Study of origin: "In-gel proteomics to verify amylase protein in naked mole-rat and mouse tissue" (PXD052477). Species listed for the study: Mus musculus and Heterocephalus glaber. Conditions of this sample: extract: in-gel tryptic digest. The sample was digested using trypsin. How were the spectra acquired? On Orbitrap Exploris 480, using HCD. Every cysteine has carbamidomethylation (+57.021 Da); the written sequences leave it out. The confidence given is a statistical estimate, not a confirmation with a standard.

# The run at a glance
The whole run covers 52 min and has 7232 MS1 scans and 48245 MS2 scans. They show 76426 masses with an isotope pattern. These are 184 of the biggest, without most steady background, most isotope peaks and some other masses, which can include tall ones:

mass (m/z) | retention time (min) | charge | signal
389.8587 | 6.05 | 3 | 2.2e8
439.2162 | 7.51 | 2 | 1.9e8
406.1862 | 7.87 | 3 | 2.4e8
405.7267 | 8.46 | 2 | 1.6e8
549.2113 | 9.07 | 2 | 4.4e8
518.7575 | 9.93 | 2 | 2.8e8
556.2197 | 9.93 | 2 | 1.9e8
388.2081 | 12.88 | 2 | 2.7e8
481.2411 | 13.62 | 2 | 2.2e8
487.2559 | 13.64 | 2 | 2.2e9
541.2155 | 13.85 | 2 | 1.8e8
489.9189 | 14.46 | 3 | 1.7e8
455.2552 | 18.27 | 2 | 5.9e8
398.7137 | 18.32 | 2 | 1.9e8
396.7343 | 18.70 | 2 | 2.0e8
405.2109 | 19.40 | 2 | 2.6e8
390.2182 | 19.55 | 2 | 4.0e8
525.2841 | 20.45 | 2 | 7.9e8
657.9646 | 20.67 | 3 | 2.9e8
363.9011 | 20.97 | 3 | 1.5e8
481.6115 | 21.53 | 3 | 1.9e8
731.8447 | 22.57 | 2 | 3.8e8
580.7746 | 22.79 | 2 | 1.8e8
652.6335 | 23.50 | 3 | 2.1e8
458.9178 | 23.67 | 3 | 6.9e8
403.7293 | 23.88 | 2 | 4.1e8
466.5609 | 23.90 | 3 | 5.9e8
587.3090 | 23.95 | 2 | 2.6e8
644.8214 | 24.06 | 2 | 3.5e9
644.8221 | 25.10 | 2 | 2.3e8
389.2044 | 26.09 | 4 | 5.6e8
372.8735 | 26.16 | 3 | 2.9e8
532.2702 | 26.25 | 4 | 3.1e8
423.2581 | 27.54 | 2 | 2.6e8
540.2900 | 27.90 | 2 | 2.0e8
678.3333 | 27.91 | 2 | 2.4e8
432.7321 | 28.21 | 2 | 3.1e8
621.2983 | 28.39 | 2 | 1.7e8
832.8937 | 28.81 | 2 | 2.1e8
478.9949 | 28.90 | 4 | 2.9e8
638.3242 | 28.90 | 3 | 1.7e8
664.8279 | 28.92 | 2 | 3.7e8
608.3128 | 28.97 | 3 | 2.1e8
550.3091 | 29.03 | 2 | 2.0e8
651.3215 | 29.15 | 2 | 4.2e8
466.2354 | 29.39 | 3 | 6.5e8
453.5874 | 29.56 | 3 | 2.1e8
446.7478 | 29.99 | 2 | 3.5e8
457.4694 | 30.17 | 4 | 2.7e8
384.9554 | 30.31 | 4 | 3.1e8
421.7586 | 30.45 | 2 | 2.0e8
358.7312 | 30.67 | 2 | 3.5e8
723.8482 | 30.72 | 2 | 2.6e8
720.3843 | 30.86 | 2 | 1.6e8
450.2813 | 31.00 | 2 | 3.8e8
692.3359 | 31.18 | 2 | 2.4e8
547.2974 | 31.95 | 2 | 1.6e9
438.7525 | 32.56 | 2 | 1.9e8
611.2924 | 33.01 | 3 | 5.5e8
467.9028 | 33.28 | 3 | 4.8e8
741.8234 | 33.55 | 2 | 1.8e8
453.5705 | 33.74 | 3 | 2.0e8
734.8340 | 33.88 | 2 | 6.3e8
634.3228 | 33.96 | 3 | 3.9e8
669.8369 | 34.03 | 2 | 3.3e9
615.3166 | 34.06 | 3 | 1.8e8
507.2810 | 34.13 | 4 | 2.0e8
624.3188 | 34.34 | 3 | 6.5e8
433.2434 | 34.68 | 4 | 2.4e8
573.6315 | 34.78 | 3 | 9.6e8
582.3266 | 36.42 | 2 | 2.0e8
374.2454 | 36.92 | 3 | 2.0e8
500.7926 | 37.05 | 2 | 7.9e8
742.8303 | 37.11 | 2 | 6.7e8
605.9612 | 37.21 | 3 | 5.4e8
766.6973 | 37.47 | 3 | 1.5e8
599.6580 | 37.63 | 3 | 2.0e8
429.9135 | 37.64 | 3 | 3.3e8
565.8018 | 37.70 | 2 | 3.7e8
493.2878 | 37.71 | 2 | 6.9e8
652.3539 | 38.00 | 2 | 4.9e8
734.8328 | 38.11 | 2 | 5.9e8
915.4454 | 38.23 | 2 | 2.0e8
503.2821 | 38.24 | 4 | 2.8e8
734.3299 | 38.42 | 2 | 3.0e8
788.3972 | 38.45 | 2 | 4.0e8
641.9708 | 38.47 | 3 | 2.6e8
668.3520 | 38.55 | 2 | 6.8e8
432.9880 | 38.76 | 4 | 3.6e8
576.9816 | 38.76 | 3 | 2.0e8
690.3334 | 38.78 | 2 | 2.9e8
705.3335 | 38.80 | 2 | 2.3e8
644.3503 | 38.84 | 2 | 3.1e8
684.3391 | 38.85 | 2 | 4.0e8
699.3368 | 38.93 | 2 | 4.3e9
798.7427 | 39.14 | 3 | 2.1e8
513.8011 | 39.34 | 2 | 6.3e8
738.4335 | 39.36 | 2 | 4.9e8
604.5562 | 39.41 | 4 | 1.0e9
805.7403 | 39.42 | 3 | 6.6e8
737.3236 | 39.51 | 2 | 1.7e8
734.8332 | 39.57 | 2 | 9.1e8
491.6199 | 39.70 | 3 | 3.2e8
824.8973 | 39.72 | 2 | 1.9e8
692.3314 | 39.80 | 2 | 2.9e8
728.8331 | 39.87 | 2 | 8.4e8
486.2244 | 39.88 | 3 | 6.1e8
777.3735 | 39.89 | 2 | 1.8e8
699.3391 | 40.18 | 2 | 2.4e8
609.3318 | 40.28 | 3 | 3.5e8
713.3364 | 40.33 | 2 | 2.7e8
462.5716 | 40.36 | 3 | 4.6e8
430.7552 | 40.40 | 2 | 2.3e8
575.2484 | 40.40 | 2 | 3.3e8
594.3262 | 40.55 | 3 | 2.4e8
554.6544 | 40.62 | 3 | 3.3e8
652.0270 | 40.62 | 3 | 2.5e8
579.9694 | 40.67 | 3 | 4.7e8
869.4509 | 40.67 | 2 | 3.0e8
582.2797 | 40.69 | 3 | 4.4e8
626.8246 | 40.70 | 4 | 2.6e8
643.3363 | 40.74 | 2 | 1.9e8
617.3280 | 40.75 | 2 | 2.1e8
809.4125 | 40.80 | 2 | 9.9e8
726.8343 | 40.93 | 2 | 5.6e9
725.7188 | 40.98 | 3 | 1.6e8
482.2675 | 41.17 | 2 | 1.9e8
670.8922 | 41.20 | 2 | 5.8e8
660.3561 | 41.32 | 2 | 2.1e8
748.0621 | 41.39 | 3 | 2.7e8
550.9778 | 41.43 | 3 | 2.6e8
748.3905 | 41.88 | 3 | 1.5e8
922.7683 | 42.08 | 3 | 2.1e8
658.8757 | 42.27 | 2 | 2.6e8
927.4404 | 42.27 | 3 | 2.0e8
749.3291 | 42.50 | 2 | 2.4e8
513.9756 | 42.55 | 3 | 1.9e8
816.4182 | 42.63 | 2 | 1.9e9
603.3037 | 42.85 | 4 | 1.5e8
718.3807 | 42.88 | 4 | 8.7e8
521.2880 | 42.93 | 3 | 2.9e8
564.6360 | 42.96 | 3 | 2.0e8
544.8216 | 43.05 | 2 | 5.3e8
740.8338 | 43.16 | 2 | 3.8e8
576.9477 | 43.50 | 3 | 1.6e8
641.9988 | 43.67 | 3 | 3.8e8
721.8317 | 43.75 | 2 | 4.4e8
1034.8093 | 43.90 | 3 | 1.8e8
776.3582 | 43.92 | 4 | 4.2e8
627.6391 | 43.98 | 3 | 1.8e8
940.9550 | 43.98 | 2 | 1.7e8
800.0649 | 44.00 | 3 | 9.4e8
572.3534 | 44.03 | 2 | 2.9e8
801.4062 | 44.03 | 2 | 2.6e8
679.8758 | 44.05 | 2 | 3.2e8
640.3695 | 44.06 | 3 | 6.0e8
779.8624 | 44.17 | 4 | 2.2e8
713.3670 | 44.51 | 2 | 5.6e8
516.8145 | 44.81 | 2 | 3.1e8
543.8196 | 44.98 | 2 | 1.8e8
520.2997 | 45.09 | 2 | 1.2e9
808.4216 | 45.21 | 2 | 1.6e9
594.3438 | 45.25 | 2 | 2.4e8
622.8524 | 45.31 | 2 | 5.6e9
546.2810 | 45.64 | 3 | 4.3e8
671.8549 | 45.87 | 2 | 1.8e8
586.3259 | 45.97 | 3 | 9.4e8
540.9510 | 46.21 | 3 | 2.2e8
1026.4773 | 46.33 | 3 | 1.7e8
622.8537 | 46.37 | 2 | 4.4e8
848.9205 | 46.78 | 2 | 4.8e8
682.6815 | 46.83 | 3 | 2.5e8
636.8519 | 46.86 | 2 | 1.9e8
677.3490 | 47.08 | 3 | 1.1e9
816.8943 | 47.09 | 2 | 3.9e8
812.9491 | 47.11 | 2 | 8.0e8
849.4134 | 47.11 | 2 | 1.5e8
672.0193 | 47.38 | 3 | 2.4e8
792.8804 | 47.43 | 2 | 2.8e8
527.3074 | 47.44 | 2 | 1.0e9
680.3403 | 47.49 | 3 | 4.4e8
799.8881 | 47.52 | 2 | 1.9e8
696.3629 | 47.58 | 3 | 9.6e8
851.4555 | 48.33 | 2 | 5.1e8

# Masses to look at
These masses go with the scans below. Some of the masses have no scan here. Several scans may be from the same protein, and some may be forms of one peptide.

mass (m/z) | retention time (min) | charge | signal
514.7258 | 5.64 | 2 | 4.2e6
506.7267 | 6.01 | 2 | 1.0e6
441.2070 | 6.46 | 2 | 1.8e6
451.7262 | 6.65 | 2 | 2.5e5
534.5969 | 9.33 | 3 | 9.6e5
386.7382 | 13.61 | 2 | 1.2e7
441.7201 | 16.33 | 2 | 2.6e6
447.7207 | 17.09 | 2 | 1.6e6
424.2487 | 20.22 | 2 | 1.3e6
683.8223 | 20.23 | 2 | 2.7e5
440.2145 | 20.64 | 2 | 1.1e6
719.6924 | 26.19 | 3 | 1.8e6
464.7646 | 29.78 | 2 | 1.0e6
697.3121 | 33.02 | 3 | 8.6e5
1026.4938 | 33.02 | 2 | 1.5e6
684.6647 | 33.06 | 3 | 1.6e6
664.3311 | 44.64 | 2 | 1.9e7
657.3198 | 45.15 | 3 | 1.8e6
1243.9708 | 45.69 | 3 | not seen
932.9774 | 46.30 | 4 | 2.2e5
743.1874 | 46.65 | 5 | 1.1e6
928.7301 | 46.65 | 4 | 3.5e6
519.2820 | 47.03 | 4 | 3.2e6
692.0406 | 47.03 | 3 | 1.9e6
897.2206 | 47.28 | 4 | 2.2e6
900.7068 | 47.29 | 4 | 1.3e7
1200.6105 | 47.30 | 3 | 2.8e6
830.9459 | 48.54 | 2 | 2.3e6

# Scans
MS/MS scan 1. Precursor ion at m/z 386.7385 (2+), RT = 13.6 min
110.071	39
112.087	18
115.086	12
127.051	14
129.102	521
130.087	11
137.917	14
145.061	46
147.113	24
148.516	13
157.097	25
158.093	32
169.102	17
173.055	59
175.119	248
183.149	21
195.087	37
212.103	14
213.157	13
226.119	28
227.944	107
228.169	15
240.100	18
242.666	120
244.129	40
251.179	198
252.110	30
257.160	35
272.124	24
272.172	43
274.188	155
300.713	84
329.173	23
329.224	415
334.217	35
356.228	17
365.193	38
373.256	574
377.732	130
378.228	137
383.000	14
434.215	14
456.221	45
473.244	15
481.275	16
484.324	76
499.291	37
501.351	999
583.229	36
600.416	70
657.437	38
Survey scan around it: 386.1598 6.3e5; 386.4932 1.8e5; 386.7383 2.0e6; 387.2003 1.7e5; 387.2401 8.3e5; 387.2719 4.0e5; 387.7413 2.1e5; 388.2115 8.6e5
Identified fragments:
* 175.12 = y1
* 274.19 = y2
* 373.26 = y3
* 501.35 = y4
* 251.18 = y4++
* 600.42 = y5
* 300.71 = y5++
* 657.44 = y6
* 329.22 = y6++
* 173.06 = b2
* 272.12 = b3
* 499.29 = b5
* 158.09 = y1-NH3
* 257.16 = y2-NH3
* 356.23 = y3-NH3
* 484.32 = y4-NH3
* 242.67 = y4-NH3++
* 481.28 = b5-H2O
* 145.06 = a2
* 244.13 = a3
* 377.73 = precursor-H2O++
* 378.23 = precursor-NH3++
* 129.10 = int. GV-CO
* 157.10 = int. GV
* 228.17 = int. VK
* 112.09 = imm(R-NH3)
Possible peptides:
* N[Deamidated]GVKVVR, probability 99%

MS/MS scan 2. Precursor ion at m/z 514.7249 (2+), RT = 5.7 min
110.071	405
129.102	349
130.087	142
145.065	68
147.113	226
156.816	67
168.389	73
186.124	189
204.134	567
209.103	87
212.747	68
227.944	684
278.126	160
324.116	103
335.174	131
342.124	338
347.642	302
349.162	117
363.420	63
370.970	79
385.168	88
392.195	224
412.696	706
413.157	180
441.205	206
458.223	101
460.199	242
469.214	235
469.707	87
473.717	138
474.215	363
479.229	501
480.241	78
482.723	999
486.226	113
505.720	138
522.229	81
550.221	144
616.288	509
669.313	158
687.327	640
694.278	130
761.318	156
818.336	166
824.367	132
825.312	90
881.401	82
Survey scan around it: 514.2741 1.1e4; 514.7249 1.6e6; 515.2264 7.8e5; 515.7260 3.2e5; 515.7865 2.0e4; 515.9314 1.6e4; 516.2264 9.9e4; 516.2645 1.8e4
Identified fragments:
* 147.11 = y1
* 204.13 = y2
* 335.17 = y3
* 392.20 = y4
* 479.23 = y5
* 616.29 = y6
* 687.33 = y7
* 412.70 = y8++
* 881.40 = y9
* 441.21 = y9++
* 342.12 = b3
* 413.16 = b4
* 550.22 = b5
* 694.28 = b7
* 347.64 = b7++
* 825.31 = b8
* 129.10 = y1-H2O
* 130.09 = y1-NH3
* 186.12 = y2-H2O
* 669.31 = y7-H2O
* 278.13 = b3-CH4SO
* 324.12 = b3-H2O
* 349.16 = b4-CH4SO
* 761.32 = b8-CH4SO
* 818.34 = b9-CH4SO
* 385.17 = a4
* 522.23 = a5
* 482.72 = precursor-CH4SO++
* 505.72 = precursor-H2O++
* 209.10 = int. HA
* 110.07 = imm(H)
Possible peptides:
* M[Oxidation]GHAHSGMGK, probability 99%

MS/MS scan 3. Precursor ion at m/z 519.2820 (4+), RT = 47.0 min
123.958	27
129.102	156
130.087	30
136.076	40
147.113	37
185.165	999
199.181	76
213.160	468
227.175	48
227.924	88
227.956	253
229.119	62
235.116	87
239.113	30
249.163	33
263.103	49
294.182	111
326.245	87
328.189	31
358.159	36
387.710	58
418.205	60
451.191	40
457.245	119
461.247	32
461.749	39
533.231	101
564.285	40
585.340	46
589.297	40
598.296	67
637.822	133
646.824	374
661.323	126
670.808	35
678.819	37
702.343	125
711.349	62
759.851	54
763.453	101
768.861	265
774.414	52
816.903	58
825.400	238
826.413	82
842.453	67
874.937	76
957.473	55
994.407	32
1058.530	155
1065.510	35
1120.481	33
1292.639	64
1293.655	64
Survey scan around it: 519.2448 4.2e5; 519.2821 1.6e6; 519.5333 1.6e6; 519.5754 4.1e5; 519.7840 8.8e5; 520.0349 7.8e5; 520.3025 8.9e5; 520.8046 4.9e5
Identified fragments:
* 147.11 = y1
* 294.18 = y2
* 457.25 = y3
* 585.34 = y4
* 842.45 = y6
* 957.47 = y7
* 1058.53 = y8
* 598.30 = y9++
* 1292.64 = y10
* 646.82 = y10++
* 711.35 = y11++
* 768.86 = y12++
* 825.40 = y13++
* 874.94 = y14++
* 213.16 = b2
* 326.25 = b3
* 129.10 = y1-H2O
* 130.09 = y1-NH3
* 589.30 = y9-H2O++
* 637.82 = y10-H2O++
* 702.34 = y11-H2O++
* 759.85 = y12-H2O++
* 185.17 = a2
* 199.18 = int. LL-CO
* 227.18 = int. LL
* 229.12 = int. ID
* 239.11 = int. HT
* 328.19 = int. VID
* 358.16 = int. IDE
* 451.19 = int. PHTD
* 136.08 = imm(Y)
Possible peptides:
* VLLVIDEPHTDWAKYFK, probability 99%

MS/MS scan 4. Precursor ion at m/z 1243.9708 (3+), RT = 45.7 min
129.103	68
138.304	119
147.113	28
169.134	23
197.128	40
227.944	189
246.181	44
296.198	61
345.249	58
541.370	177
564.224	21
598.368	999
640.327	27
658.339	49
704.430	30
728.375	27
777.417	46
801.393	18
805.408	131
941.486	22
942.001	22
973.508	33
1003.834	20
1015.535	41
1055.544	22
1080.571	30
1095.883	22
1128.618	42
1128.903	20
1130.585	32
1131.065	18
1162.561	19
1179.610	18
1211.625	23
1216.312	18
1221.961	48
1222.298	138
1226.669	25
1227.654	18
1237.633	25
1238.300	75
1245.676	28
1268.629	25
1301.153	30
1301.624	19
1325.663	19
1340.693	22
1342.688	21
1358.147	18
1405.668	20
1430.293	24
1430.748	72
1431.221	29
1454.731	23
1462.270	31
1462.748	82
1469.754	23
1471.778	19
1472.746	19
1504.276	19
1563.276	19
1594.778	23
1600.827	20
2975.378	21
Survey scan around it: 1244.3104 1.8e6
Identified fragments:
* 147.11 = y1
* 246.18 = y2
* 345.25 = y3
* 541.37 = y5
* 704.43 = y6
* 1340.69 = y12
* 1469.75 = y13
* 973.51 = y17++
* 1462.27 = y25++
* 658.34 = b6
* 805.41 = b7
* 1015.54 = b9
* 1128.62 = b10
* 1472.75 = b13
* 129.10 = y1-H2O
* 640.33 = b6-H2O
* 1454.73 = b13-H2O
* 728.38 = b13-NH3++
* 777.42 = a7
* 1221.96 = precursor-CH4SO+++
* 1237.63 = precursor-NH3+++
* 296.20 = int. PVV
* 1222.30 = precursor-CH4SO+++ isotope
Possible peptides:
* KLGTEEFPLIDQTFYPNHKEM[Oxidation]LSSTTYPVVVK with an M+2 precursor, probability 55%
* KLGTEEFPLIDQTFYPN[Deamidated]HKEM[Oxidation]LSSTTYPVVVK with an M+1 precursor, probability 30%
Either deamidation, or the instrument picked a heavier isotope.

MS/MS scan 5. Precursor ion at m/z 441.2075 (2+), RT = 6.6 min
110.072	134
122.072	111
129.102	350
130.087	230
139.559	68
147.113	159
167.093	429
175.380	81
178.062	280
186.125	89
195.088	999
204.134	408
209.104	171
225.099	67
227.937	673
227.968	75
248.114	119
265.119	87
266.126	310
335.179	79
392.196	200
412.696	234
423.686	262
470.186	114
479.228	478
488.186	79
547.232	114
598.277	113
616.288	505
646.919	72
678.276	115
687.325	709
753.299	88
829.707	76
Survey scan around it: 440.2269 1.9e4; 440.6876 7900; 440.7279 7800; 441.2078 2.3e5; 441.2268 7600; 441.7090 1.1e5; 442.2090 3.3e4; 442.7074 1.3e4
Relative to scan 2, this peptide measures about 147.03 Da lighter. Shared peaks include scan 2's y1, y2, y3, y4, y5, y6, y7 and y8++. Shifted by that mass: that scan's b3 to 195.09 (b2 here), b4 to 266.13 (b3 here), b7 to 547.23 (b6 here), b8 to 678.28 (b7 here).
Identified fragments:
* 147.11 = y1
* 204.13 = y2
* 335.18 = y3
* 392.20 = y4
* 479.23 = y5
* 616.29 = y6
* 687.33 = y7
* 412.70 = y8++
* 195.09 = b2
* 266.13 = b3
* 547.23 = b6
* 678.28 = b7
* 129.10 = y1-H2O
* 130.09 = y1-NH3
* 186.13 = y2-H2O
* 598.28 = y6-H2O
* 248.11 = b3-H2O
* 265.12 = b6-H2O++
* 167.09 = a2
* 209.10 = int. HA
* 225.10 = int. HS
* 110.07 = imm(H)
Possible peptides:
* GHAHSGMGK, probability 99%

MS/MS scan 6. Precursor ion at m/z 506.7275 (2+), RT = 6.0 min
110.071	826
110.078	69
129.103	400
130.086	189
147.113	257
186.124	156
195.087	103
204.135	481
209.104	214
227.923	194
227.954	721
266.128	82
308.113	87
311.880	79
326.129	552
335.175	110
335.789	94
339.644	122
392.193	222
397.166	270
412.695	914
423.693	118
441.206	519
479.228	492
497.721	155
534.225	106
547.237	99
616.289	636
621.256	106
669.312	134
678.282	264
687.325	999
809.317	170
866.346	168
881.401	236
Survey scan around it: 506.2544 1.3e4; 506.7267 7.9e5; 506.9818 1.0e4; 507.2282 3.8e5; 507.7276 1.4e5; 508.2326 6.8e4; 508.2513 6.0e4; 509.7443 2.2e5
Against scan 2, this peptide measures about 15.99 Da lighter. The peaks in common include scan 2's y3, y4, y5, y6, y7, y8++, y9 and y9++. Moved by the same mass, divided by the ion's charge: scan 2's b3 to 326.13, b4 to 397.17, b5 to 534.23, b7 to 678.28, b7++ to 339.64.
Identified fragments:
* 147.11 = y1
* 204.14 = y2
* 335.18 = y3
* 392.19 = y4
* 479.23 = y5
* 616.29 = y6
* 687.33 = y7
* 412.70 = y8++
* 881.40 = y9
* 441.21 = y9++
* 326.13 = b3
* 397.17 = b4
* 534.23 = b5
* 621.26 = b6
* 678.28 = b7
* 339.64 = b7++
* 809.32 = b8
* 866.35 = b9
* 129.10 = y1-H2O
* 130.09 = y1-NH3
* 186.12 = y2-H2O
* 669.31 = y7-H2O
* 308.11 = b3-H2O
* 497.72 = precursor-H2O++
* 195.09 = int. GH
* 209.10 = int. HA
* 266.13 = int. GHA
* 110.07 = imm(H)
Possible peptides:
* MGHAHSGMGK, probability 99%

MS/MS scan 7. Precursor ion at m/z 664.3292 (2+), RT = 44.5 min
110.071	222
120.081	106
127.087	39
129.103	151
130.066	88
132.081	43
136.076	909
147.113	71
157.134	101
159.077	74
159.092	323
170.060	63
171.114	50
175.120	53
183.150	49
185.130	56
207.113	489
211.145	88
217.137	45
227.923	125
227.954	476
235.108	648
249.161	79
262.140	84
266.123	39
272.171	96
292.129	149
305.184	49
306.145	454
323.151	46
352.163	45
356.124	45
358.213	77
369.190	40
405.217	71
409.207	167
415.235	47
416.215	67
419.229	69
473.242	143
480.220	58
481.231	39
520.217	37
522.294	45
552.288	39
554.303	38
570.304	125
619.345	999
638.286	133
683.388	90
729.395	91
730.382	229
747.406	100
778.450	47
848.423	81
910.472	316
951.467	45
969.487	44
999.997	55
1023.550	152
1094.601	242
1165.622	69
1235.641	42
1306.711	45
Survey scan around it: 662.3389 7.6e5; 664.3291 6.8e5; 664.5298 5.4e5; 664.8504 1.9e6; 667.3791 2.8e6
Identified fragments: nothing assigned
Possible peptides: no peptide assigned

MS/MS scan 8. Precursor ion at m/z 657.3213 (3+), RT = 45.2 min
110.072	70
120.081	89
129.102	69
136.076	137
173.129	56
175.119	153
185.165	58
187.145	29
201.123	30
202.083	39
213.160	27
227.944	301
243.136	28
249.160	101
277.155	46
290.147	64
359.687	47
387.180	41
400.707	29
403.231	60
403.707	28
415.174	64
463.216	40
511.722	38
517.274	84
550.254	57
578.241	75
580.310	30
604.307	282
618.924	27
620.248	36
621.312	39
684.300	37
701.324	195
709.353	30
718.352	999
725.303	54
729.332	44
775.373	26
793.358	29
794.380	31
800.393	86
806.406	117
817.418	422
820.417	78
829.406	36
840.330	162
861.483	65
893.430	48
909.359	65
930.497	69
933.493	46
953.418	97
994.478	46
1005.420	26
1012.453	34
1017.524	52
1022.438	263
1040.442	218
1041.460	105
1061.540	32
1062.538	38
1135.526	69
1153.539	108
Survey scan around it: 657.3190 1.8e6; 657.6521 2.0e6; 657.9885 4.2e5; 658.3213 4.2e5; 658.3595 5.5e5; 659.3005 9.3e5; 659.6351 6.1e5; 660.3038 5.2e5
Identified fragments:
* 175.12 = y1
* 290.15 = y2
* 403.23 = y3
* 517.27 = y4
* 604.31 = y5
* 718.35 = y6
* 817.42 = y7
* 930.50 = y8
* 1017.52 = y9
* 415.17 = b4
* 578.24 = b5
* 725.30 = b6
* 840.33 = b7
* 953.42 = b8
* 1040.44 = b9
* 1153.54 = b10
* 701.32 = y6-NH3
* 800.39 = y7-NH3
* 1022.44 = b9-H2O
* 511.72 = b9-H2O++
* 1135.53 = b10-H2O
* 387.18 = a4
* 1012.45 = a9
* 173.13 = int. LS-CO
* 185.17 = int. LV-CO
* 201.12 = int. LS
* 202.08 = int. NS
* 213.16 = int. LV
* 110.07 = imm(H)
* 120.08 = imm(F)
* 136.08 = imm(Y)
Possible peptides:
* GYGHYFDLSLVNSNLDR, probability 99%

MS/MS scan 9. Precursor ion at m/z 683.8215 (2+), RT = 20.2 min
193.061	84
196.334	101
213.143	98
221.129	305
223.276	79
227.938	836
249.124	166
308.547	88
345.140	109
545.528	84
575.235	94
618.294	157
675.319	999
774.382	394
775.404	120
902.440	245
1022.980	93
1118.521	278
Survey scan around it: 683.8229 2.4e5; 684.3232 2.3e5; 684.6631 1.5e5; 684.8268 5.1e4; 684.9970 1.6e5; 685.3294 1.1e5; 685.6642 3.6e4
Identified fragments:
* 618.29 = y8
* 675.32 = y9
* 774.38 = y10
* 902.44 = y11
* 1118.52 = y13
* 249.12 = b2
* 575.24 = b5-H2O
* 221.13 = a2
* 345.14 = int. SEQ
Possible peptides:
* TFSEQVGGGSGGAGR, probability 90%

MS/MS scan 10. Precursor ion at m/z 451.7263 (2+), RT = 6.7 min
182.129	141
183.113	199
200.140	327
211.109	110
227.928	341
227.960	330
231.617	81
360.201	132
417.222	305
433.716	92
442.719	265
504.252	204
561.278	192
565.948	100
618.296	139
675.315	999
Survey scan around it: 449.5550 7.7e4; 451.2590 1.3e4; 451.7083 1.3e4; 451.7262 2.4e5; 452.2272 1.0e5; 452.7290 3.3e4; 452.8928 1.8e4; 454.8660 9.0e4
Identified fragments:
* 360.20 = y4
* 417.22 = y5
* 504.25 = y6
* 561.28 = y7
* 618.30 = y8
* 675.32 = y9
* 211.11 = b2-NH3
* 200.14 = a2
* 442.72 = precursor-H2O++
Possible peptides:
* QVGGGSGGAGR, probability 99%

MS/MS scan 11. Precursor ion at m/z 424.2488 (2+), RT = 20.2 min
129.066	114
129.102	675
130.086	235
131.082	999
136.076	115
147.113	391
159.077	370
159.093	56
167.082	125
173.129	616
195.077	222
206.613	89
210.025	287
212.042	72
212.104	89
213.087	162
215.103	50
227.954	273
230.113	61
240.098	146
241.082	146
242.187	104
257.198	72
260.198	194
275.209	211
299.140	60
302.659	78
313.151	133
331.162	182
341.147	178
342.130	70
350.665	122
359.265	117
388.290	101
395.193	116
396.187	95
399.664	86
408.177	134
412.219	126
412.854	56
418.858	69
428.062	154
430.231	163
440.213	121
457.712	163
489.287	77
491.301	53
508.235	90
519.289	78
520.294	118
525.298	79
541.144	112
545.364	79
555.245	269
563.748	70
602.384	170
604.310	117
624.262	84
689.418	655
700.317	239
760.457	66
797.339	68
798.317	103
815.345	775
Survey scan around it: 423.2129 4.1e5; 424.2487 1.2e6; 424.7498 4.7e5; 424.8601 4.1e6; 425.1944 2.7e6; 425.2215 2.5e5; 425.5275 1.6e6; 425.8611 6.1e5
Identified fragments:
* 147.11 = y1
* 260.20 = y2
* 359.27 = y3
* 545.36 = y5
* 602.38 = y6
* 689.42 = y7
* 760.46 = y8
* 159.08 = b2
* 129.10 = y1-H2O
* 130.09 = y1-NH3
* 242.19 = y2-H2O
* 131.08 = a2
* 331.16 = int. SGSV
Possible peptides:
* SASGSVVLK, probability 99%

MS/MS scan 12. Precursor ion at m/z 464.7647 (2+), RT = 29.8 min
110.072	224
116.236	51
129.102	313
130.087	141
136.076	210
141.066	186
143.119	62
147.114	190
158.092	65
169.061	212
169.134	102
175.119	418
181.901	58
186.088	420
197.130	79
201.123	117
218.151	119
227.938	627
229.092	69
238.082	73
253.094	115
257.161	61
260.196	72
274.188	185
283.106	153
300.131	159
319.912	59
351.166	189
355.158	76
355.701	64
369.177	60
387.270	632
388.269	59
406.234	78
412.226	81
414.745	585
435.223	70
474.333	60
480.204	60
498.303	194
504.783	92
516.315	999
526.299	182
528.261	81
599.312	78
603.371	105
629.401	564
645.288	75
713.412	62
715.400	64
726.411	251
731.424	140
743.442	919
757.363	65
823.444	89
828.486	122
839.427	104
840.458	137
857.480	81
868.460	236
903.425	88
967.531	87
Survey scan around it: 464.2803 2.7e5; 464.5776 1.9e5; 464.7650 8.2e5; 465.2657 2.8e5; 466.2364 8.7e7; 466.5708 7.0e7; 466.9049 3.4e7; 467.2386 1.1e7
Identified fragments:
* 175.12 = y1
* 274.19 = y2
* 387.27 = y3
* 516.32 = y4
* 629.40 = y5
* 743.44 = y6
* 857.48 = y7
* 186.09 = b2
* 300.13 = b3
* 257.16 = y2-NH3
* 498.30 = y4-H2O
* 726.41 = y6-NH3
* 840.46 = y7-NH3
* 169.06 = b2-NH3
* 283.11 = b3-NH3
* 158.09 = a2
* 229.09 = int. NN
Possible peptides:
* ANNLELVR, probability 99%

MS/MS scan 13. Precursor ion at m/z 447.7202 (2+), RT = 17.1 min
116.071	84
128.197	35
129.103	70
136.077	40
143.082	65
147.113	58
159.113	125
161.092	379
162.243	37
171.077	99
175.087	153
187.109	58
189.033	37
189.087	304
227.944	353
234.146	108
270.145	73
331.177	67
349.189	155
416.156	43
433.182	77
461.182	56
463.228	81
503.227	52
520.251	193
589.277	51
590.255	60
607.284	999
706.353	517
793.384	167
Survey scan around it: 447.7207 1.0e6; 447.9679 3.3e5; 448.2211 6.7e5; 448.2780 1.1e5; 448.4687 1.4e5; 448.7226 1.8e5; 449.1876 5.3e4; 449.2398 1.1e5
Identified fragments:
* 147.11 = y1
* 349.19 = y2
* 463.23 = y3
* 520.25 = y4
* 607.28 = y5
* 706.35 = y6
* 793.38 = y7
* 189.09 = b2
* 129.10 = y1-H2O
* 331.18 = y2-H2O
* 503.23 = y4-NH3
* 589.28 = y5-H2O
* 590.26 = y5-NH3
* 171.08 = b2-H2O
* 270.15 = b3-H2O
* 161.09 = a2
* 159.11 = int. SV-CO
* 187.11 = int. SV
Possible peptides:
* TSVSGNW[Oxidation]K, probability 90%

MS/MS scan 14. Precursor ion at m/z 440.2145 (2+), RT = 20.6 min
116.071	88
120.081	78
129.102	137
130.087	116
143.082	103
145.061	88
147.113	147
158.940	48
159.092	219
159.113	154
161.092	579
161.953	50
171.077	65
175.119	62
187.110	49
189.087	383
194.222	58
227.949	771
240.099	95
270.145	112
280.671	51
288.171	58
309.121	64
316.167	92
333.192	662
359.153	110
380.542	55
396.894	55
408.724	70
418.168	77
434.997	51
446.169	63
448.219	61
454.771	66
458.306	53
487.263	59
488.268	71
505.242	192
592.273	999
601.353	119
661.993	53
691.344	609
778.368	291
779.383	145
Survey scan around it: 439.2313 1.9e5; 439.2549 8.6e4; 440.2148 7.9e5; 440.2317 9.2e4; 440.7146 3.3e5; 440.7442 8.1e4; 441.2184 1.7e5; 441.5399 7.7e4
Compared with scan 13, the neutral mass is about 15.01 Da lighter. Recurring here: scan 13's b2 and y1. Shifted by that mass: scan 13's y3 to 448.22, y4 to 505.24, y5 to 592.27, y6 to 691.34, y7 to 778.37.
Identified fragments:
* 147.11 = y1
* 333.19 = y2
* 448.22 = y3
* 505.24 = y4
* 592.27 = y5
* 691.34 = y6
* 778.37 = y7
* 189.09 = b2
* 129.10 = y1-H2O
* 130.09 = y1-NH3
* 316.17 = y2-NH3
* 171.08 = b2-H2O
* 270.15 = b3-H2O
* 161.09 = a2
* 145.06 = int. SG
* 159.11 = int. SV-CO
* 187.11 = int. SV
* 446.17 = int. SGN[Deamidated]W
* 159.09 = imm(W)
Possible peptides:
* TSVSGN[Deamidated]WK, probability 99%

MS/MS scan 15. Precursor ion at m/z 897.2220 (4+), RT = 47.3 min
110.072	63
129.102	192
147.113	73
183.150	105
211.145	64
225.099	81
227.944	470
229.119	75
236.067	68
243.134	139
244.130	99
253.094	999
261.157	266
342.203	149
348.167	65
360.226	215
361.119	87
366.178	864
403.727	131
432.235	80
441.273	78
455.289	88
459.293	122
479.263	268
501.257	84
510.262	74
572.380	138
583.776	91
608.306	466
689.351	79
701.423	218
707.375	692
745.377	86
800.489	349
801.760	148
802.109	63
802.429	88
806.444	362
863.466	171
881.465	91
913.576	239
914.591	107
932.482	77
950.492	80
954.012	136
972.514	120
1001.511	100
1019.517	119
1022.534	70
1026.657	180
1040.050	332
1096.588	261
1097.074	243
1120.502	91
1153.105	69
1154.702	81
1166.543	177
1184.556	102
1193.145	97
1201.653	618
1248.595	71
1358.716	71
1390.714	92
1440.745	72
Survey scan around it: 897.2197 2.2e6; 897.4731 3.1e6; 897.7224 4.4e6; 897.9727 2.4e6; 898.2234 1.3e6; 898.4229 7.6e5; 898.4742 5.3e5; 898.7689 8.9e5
Identified fragments:
* 147.11 = y1
* 261.16 = y2
* 360.23 = y3
* 459.29 = y4
* 572.38 = y5
* 701.42 = y6
* 800.49 = y7
* 913.58 = y8
* 1026.66 = y9
* 954.01 = y16++
* 1040.05 = y18++
* 1096.59 = y19++
* 1201.65 = y21++
* 1390.71 = y25++
* 253.09 = b2
* 366.18 = b3
* 479.26 = b4
* 608.31 = b5
* 707.38 = b6
* 806.44 = b7
* 403.73 = b7++
* 863.47 = b8
* 432.24 = b8++
* 950.49 = b9
* 1184.56 = b11
* 129.10 = y1-H2O
* 244.13 = y2-NH3
* 1193.15 = y21-NH3++
* 1358.72 = y25-CH4SO++
* 348.17 = b3-H2O
* 932.48 = b9-H2O
* 1019.52 = b10-H2O
* 510.26 = b10-H2O++
* 1166.54 = b11-H2O
* 583.78 = b11-H2O++
* 225.10 = a2
* 183.15 = int. PL-CO
* 211.15 = int. PL
* 229.12 = int. EV
* 243.13 = int. IE
* 342.20 = int. IEV
* 441.27 = int. IEVV
* 455.29 = int. IIEV
* 110.07 = imm(H)
Possible peptides:
* DHIIEVVGSSM[Oxidation]PLIGDHQDEDKQLIVELVVNK, probability 99%

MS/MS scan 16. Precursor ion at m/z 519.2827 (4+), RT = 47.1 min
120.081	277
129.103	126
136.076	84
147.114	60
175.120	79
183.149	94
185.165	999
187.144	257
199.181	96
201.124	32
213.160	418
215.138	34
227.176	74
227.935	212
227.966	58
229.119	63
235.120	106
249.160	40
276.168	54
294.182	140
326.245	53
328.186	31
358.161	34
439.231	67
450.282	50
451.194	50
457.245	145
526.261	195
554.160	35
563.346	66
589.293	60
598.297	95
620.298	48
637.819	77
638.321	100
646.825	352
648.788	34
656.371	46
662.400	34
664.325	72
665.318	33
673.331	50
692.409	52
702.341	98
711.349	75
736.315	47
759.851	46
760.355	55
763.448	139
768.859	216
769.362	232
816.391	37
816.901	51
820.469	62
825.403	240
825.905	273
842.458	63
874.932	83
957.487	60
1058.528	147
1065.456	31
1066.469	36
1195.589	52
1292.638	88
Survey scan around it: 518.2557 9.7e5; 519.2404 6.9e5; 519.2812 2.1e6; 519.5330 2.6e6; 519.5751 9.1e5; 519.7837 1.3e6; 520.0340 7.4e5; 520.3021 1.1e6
The same precursor as scan 3 and at about the same time. Recurring here: scan 3's y8, y9++, y10, y10++, y11++, y12++, y13++ and y14++.
Identified fragments:
* 147.11 = y1
* 294.18 = y2
* 457.25 = y3
* 656.37 = y5
* 842.46 = y6
* 957.49 = y7
* 1058.53 = y8
* 1195.59 = y9
* 598.30 = y9++
* 1292.64 = y10
* 646.83 = y10++
* 711.35 = y11++
* 768.86 = y12++
* 825.40 = y13++
* 874.93 = y14++
* 213.16 = b2
* 326.25 = b3
* 129.10 = y1-H2O
* 439.23 = y3-H2O
* 589.29 = y9-H2O++
* 637.82 = y10-H2O++
* 638.32 = y10-NH3++
* 702.34 = y11-H2O++
* 759.85 = y12-H2O++
* 760.36 = y12-NH3++
* 816.39 = y13-H2O++
* 816.90 = y13-NH3++
* 185.17 = a2
* 199.18 = int. LL-CO
* 201.12 = int. ID-CO
* 227.18 = int. LL
* 229.12 = int. ID
* 235.12 = int. PH
* 328.19 = int. VID
* 358.16 = int. IDE
* 451.19 = int. PHTD
* 120.08 = imm(F)
* 136.08 = imm(Y)
* 769.36 = y12++ isotope
* 825.91 = y13++ isotope
Possible peptides:
* VLLVIDEPHTDWAKYFK, probability 99%

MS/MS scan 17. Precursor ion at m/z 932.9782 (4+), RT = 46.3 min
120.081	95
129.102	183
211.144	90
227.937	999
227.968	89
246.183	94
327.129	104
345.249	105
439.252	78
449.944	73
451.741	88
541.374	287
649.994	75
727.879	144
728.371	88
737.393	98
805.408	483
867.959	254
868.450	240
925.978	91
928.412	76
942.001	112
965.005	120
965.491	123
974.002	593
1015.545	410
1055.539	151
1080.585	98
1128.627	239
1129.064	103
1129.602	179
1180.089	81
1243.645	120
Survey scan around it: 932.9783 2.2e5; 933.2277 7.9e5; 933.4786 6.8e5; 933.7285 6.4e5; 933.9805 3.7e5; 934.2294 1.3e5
Identified fragments:
* 246.18 = y2
* 345.25 = y3
* 541.37 = y5
* 1080.59 = y10
* 867.96 = y15++
* 974.00 = y17++
* 1055.54 = y18++
* 1129.06 = y19++
* 805.41 = b7
* 451.74 = b8++
* 1015.55 = b9
* 1128.63 = b10
* 1243.65 = b11
* 129.10 = y1-H2O
* 942.00 = y17-CH4SO++
* 965.01 = y17-H2O++
* 965.49 = y17-NH3++
* 727.88 = b13-H2O++
* 728.37 = b13-NH3++
* 211.14 = int. PL
* 439.25 = int. PLID
* 120.08 = imm(F)
Possible peptides:
* KLGTEEFPLIDQTFYPN[Deamidated]HKEM[Oxidation]LSSTTYPVVVK, probability 75%

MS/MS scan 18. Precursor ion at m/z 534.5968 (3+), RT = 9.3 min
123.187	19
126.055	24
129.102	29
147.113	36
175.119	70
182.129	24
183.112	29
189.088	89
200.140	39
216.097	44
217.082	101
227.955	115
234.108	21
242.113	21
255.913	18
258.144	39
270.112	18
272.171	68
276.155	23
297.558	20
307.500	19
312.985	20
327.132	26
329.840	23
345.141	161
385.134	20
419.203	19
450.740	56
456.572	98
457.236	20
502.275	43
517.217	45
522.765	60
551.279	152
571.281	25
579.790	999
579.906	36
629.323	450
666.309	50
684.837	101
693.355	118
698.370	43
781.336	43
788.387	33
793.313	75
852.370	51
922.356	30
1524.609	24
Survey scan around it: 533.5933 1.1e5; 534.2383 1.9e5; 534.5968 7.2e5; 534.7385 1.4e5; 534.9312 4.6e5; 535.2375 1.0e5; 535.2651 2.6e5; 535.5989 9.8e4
Identified fragments:
* 175.12 = y1
* 502.28 = y6
* 450.74 = y11++
* 522.77 = y13++
* 551.28 = y14++
* 579.79 = y15++
* 629.32 = y16++
* 693.36 = y17++
* 217.08 = b2
* 345.14 = b3
* 698.37 = y8-NH3
* 571.28 = y15-NH3++
* 684.84 = y17-NH3++
* 327.13 = b3-H2O
* 189.09 = a2
Possible peptides:
* SEQVGGGSGGAGRGGAAAR, probability 90%

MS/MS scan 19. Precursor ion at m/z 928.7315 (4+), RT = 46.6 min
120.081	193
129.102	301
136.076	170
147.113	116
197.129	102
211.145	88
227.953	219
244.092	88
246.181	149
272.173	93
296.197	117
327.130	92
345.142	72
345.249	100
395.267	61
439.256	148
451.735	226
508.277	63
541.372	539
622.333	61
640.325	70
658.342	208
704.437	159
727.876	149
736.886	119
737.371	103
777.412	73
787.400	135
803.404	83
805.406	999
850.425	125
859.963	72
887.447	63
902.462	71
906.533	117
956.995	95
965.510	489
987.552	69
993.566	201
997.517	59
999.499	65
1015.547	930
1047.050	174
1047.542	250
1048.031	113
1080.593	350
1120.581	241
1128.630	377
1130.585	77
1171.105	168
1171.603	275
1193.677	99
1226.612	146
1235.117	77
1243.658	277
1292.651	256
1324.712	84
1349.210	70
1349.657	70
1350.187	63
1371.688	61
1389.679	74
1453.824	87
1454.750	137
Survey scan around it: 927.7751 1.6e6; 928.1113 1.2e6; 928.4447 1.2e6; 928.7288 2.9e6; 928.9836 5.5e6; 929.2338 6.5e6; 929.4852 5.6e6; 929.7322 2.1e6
Identified fragments:
* 147.11 = y1
* 246.18 = y2
* 345.25 = y3
* 541.37 = y5
* 704.44 = y6
* 906.53 = y8
* 993.57 = y9
* 1080.59 = y10
* 1193.68 = y11
* 1324.71 = y12
* 859.96 = y15++
* 965.51 = y17++
* 1047.05 = y18++
* 1120.58 = y19++
* 1171.11 = y20++
* 1235.12 = y21++
* 1292.65 = y22++
* 658.34 = b6
* 805.41 = b7
* 902.46 = b8
* 451.74 = b8++
* 1015.55 = b9
* 508.28 = b9++
* 1128.63 = b10
* 1243.66 = b11
* 622.33 = b11++
* 736.89 = b13++
* 129.10 = y1-H2O
* 957.00 = y17-NH3++
* 640.33 = b6-H2O
* 787.40 = b7-H2O
* 1454.75 = b13-H2O
* 727.88 = b13-H2O++
* 777.41 = a7
* 987.55 = a9
* 197.13 = int. PV
* 211.15 = int. PL
* 244.09 = int. DQ
* 296.20 = int. PVV
* 327.13 = int. DQT-H2O
* 345.14 = int. DQT
* 395.27 = int. PVVV
* 439.26 = int. PLID
* 120.08 = imm(F)
* 136.08 = imm(Y)
* 1171.60 = y20++ isotope
Possible peptides:
* KLGTEEFPLIDQTFYPNHKEMLSSTTYPVVVK, probability 99%

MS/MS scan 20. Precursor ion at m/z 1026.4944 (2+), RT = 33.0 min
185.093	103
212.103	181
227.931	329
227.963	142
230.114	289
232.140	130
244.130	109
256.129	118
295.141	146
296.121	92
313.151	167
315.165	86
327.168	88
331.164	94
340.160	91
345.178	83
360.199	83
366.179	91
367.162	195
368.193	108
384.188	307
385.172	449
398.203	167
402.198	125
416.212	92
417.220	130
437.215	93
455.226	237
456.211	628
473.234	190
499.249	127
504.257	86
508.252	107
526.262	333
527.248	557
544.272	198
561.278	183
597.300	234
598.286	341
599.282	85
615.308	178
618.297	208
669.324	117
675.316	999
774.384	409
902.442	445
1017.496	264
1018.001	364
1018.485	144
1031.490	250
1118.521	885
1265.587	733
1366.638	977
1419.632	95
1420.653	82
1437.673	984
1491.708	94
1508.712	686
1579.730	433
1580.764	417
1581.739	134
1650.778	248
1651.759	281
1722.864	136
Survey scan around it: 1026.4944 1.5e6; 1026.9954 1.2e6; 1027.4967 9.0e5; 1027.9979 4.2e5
Compared with scan 9, the neutral mass is about 685.35 Da heavier. Shared peaks include scan 9's y8, y9, y10, y11 and y13.
Identified fragments:
* 232.14 = y2
* 360.20 = y4
* 417.22 = y5
* 504.26 = y6
* 561.28 = y7
* 618.30 = y8
* 675.32 = y9
* 774.38 = y10
* 902.44 = y11
* 1031.49 = y12
* 1118.52 = y13
* 1265.59 = y14
* 1366.64 = y15
* 1437.67 = y16
* 1508.71 = y17
* 1579.73 = y18
* 1650.78 = y19
* 230.11 = b2
* 331.16 = b3
* 402.20 = b4
* 473.23 = b5
* 544.27 = b6
* 615.31 = b7
* 1491.71 = b16
* 1420.65 = y16-NH3
* 212.10 = b2-H2O
* 313.15 = b3-H2O
* 384.19 = b4-H2O
* 385.17 = b4-NH3
* 455.23 = b5-H2O
* 456.21 = b5-NH3
* 526.26 = b6-H2O
* 527.25 = b6-NH3
* 597.30 = b7-H2O
* 598.29 = b7-NH3
* 669.32 = b8-NH3
* 1017.50 = precursor-H2O++
* 244.13 = int. TAA
* 315.17 = int. TAAA
* 345.18 = int. TTAA
* 1018.00 = precursor-H2O++ isotope
Possible peptides:
* QTTAAAAATFSEQVGGGSGGAGR, probability 99%

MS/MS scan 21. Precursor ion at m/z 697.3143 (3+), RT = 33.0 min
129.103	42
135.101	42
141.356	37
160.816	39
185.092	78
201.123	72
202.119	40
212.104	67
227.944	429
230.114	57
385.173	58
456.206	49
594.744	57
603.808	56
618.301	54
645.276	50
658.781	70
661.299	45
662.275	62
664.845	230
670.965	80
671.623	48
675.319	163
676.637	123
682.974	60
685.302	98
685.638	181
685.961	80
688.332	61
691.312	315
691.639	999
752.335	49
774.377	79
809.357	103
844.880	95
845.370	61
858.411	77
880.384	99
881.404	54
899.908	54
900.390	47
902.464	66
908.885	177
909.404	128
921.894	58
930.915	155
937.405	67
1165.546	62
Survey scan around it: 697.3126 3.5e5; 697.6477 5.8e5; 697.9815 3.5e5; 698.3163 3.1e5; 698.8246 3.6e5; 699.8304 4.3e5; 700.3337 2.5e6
Identified fragments:
* 618.30 = y8
* 675.32 = y9
* 774.38 = y10
* 809.36 = y18++
* 844.88 = y19++
* 880.38 = y20++
* 930.92 = y21++
* 230.11 = b2
* 921.89 = y21-H2O++
* 212.10 = b2-H2O
* 385.17 = b4-NH3
* 456.21 = b5-NH3
* 202.12 = a2
* 691.31 = precursor-H2O+++
* 691.64 = precursor-NH3+++
Possible peptides:
* QTTAAAAATFSEQVGGGSGGAGR plus a calcium ion in place of two protons (+37.947 Da), site not determined, probability 40%

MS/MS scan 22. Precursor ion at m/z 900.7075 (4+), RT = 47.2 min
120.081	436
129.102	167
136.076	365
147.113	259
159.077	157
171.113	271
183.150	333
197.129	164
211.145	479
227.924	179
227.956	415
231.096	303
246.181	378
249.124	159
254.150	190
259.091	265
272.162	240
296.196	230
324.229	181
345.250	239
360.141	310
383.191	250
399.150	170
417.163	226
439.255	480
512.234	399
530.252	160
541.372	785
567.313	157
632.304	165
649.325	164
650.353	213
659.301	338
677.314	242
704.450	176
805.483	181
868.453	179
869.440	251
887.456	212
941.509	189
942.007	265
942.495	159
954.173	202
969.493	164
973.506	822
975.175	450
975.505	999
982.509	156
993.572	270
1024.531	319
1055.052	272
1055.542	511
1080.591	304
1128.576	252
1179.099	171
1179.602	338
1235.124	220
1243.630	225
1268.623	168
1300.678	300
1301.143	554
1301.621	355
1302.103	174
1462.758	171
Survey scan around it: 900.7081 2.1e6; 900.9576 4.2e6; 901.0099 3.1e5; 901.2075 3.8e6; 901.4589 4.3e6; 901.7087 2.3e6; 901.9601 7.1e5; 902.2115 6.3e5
Relative to scan 19, this peptide measures about 112.10 Da lighter. Recurring here: that scan's y1, y2, y3, y5, y9 and y10.
Identified fragments:
* 147.11 = y1
* 246.18 = y2
* 345.25 = y3
* 541.37 = y5
* 805.48 = y7
* 993.57 = y9
* 1080.59 = y10
* 973.51 = y17++
* 1055.05 = y18++
* 1128.58 = y19++
* 1179.10 = y20++
* 975.18 = y25+++
* 171.11 = b2
* 272.16 = b3
* 530.25 = b5
* 677.31 = b6
* 887.46 = b8
* 1243.63 = b11
* 129.10 = y1-H2O
* 941.51 = y17-CH4SO++
* 254.15 = b3-H2O
* 383.19 = b4-H2O
* 512.23 = b5-H2O
* 659.30 = b6-H2O
* 869.44 = b8-H2O
* 649.33 = a6
* 159.08 = int. GT
* 183.15 = int. PL-CO
* 197.13 = int. PV
* 211.15 = int. PL
* 231.10 = int. TE
* 249.12 = int. TF
* 259.09 = int. EE
* 296.20 = int. PVV
* 324.23 = int. PLI
* 360.14 = int. TEE
* 417.16 = int. GTEE
* 439.26 = int. PLID
* 567.31 = int. PLIDQ
* 120.08 = imm(F)
* 136.08 = imm(Y)
* 942.01 = y17-CH4SO++ isotope
* 975.51 = y25+++ isotope
* 1179.60 = y20++ isotope
Possible peptides:
* LGTEEFPLIDQTFYPNHKEM[Oxidation]LSSTTYPVVVK, probability 99%

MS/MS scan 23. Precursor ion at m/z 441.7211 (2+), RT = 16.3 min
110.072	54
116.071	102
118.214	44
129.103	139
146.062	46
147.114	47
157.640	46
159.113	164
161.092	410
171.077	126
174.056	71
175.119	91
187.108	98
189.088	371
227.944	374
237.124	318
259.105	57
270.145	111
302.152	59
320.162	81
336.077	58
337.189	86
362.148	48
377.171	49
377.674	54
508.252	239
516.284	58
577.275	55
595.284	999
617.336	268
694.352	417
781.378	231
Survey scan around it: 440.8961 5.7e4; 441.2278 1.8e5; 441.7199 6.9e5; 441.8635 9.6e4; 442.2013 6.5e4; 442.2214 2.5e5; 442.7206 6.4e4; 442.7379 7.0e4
Relative to scan 14, the neutral mass is about 3.01 Da heavier. Shared peaks include that scan's b2 and y1. Shifted by that mass: scan 14's y4 to 508.25, y5 to 595.28, y6 to 694.35, y7 to 781.38.
Identified fragments:
* 147.11 = y1
* 337.19 = y2
* 508.25 = y4
* 595.28 = y5
* 694.35 = y6
* 781.38 = y7
* 189.09 = b2
* 129.10 = y1-H2O
* 320.16 = y2-NH3
* 577.28 = y5-H2O
* 171.08 = b2-H2O
* 270.15 = b3-H2O
* 161.09 = a2
* 159.11 = int. SV-CO
* 187.11 = int. SV
* 259.11 = int. SGN
* 362.15 = int. GNW[Trp->Kynurenin]
Possible peptides:
* TSVSGNW[Trp->Kynurenin]K, probability 90%

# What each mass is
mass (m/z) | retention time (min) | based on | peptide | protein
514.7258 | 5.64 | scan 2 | M[Oxidation]GHAHSGMGK | Syn1
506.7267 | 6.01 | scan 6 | MGHAHSGMGK | Syn1
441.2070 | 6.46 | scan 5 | GHAHSGMGK | Syn1 (or a close relative)
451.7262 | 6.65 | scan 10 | QVGGGSGGAGR | Syn1
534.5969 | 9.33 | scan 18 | SEQVGGGSGGAGRGGAAAR | Syn1
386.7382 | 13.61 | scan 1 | N[Deamidated]GVKVVR | Syn1
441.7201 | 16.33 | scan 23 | TSVSGNW[Trp->Kynurenin]K | Syn1
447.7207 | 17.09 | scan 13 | TSVSGNW[Oxidation]K | Syn1
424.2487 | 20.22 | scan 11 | SASGSVVLK | Mpp2
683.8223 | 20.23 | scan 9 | TFSEQVGGGSGGAGR | Syn1
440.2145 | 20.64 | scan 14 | TSVSGN[Deamidated]WK | Syn1
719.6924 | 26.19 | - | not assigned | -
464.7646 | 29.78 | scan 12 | ANNLELVR | Mpp2
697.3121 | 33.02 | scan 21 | QTTAAAAATFSEQVGGGSGGAGR, carrying a calcium ion in place of two protons (+37.947 Da) at an undetermined site (only a guess) | Syn1, if the peptide is right
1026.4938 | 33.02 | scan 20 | QTTAAAAATFSEQVGGGSGGAGR | Syn1
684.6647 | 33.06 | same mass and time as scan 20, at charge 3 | QTTAAAAATFSEQVGGGSGGAGR | Syn1
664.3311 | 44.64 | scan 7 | not assigned | -
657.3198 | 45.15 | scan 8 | GYGHYFDLSLVNSNLDR | Mpp2
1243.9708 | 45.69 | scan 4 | KLGTEEFPLIDQTFYPNHKEM[Oxidation]LSSTTYPVVVK with an M+2 precursor (uncertain) | Syn1
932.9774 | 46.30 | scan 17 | KLGTEEFPLIDQTFYPN[Deamidated]HKEM[Oxidation]LSSTTYPVVVK (uncertain) | Syn1, if the peptide is right
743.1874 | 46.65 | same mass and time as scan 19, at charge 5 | KLGTEEFPLIDQTFYPNHKEMLSSTTYPVVVK | Syn1
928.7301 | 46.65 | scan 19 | KLGTEEFPLIDQTFYPNHKEMLSSTTYPVVVK | Syn1
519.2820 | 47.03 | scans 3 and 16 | VLLVIDEPHTDWAKYFK | Syn1
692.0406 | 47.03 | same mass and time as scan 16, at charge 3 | VLLVIDEPHTDWAKYFK | Syn1
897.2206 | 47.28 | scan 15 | DHIIEVVGSSM[Oxidation]PLIGDHQDEDKQLIVELVVNK | Syn1
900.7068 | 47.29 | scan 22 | LGTEEFPLIDQTFYPNHKEM[Oxidation]LSSTTYPVVVK | Syn1
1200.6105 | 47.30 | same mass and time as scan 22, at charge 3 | LGTEEFPLIDQTFYPNHKEM[Oxidation]LSSTTYPVVVK | Syn1
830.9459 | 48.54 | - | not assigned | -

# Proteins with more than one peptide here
- Scans 1, 2, 3, 4, 5, 6, 9, 10, 13, 14, 15, 16, 18, 19, 20, 22 and 23: 12 peptides of Synapsin-1 (Syn1, O88935, Mus musculus). These scans cover residues 86-131, 170-176, 238-279, 329-336 and 382-413 of its 706 residues. 1 of the peptides could also come from a close relative. Scans 17 and 21 may belong here too.
- Scans 8, 11 and 12: 3 peptides of MAGUK p55 subfamily member 2 (Mpp2, A0AAX6RGY4, Heterocephalus glaber). These scans cover residues 65-72, 206-214 and 511-527 of its 552 residues.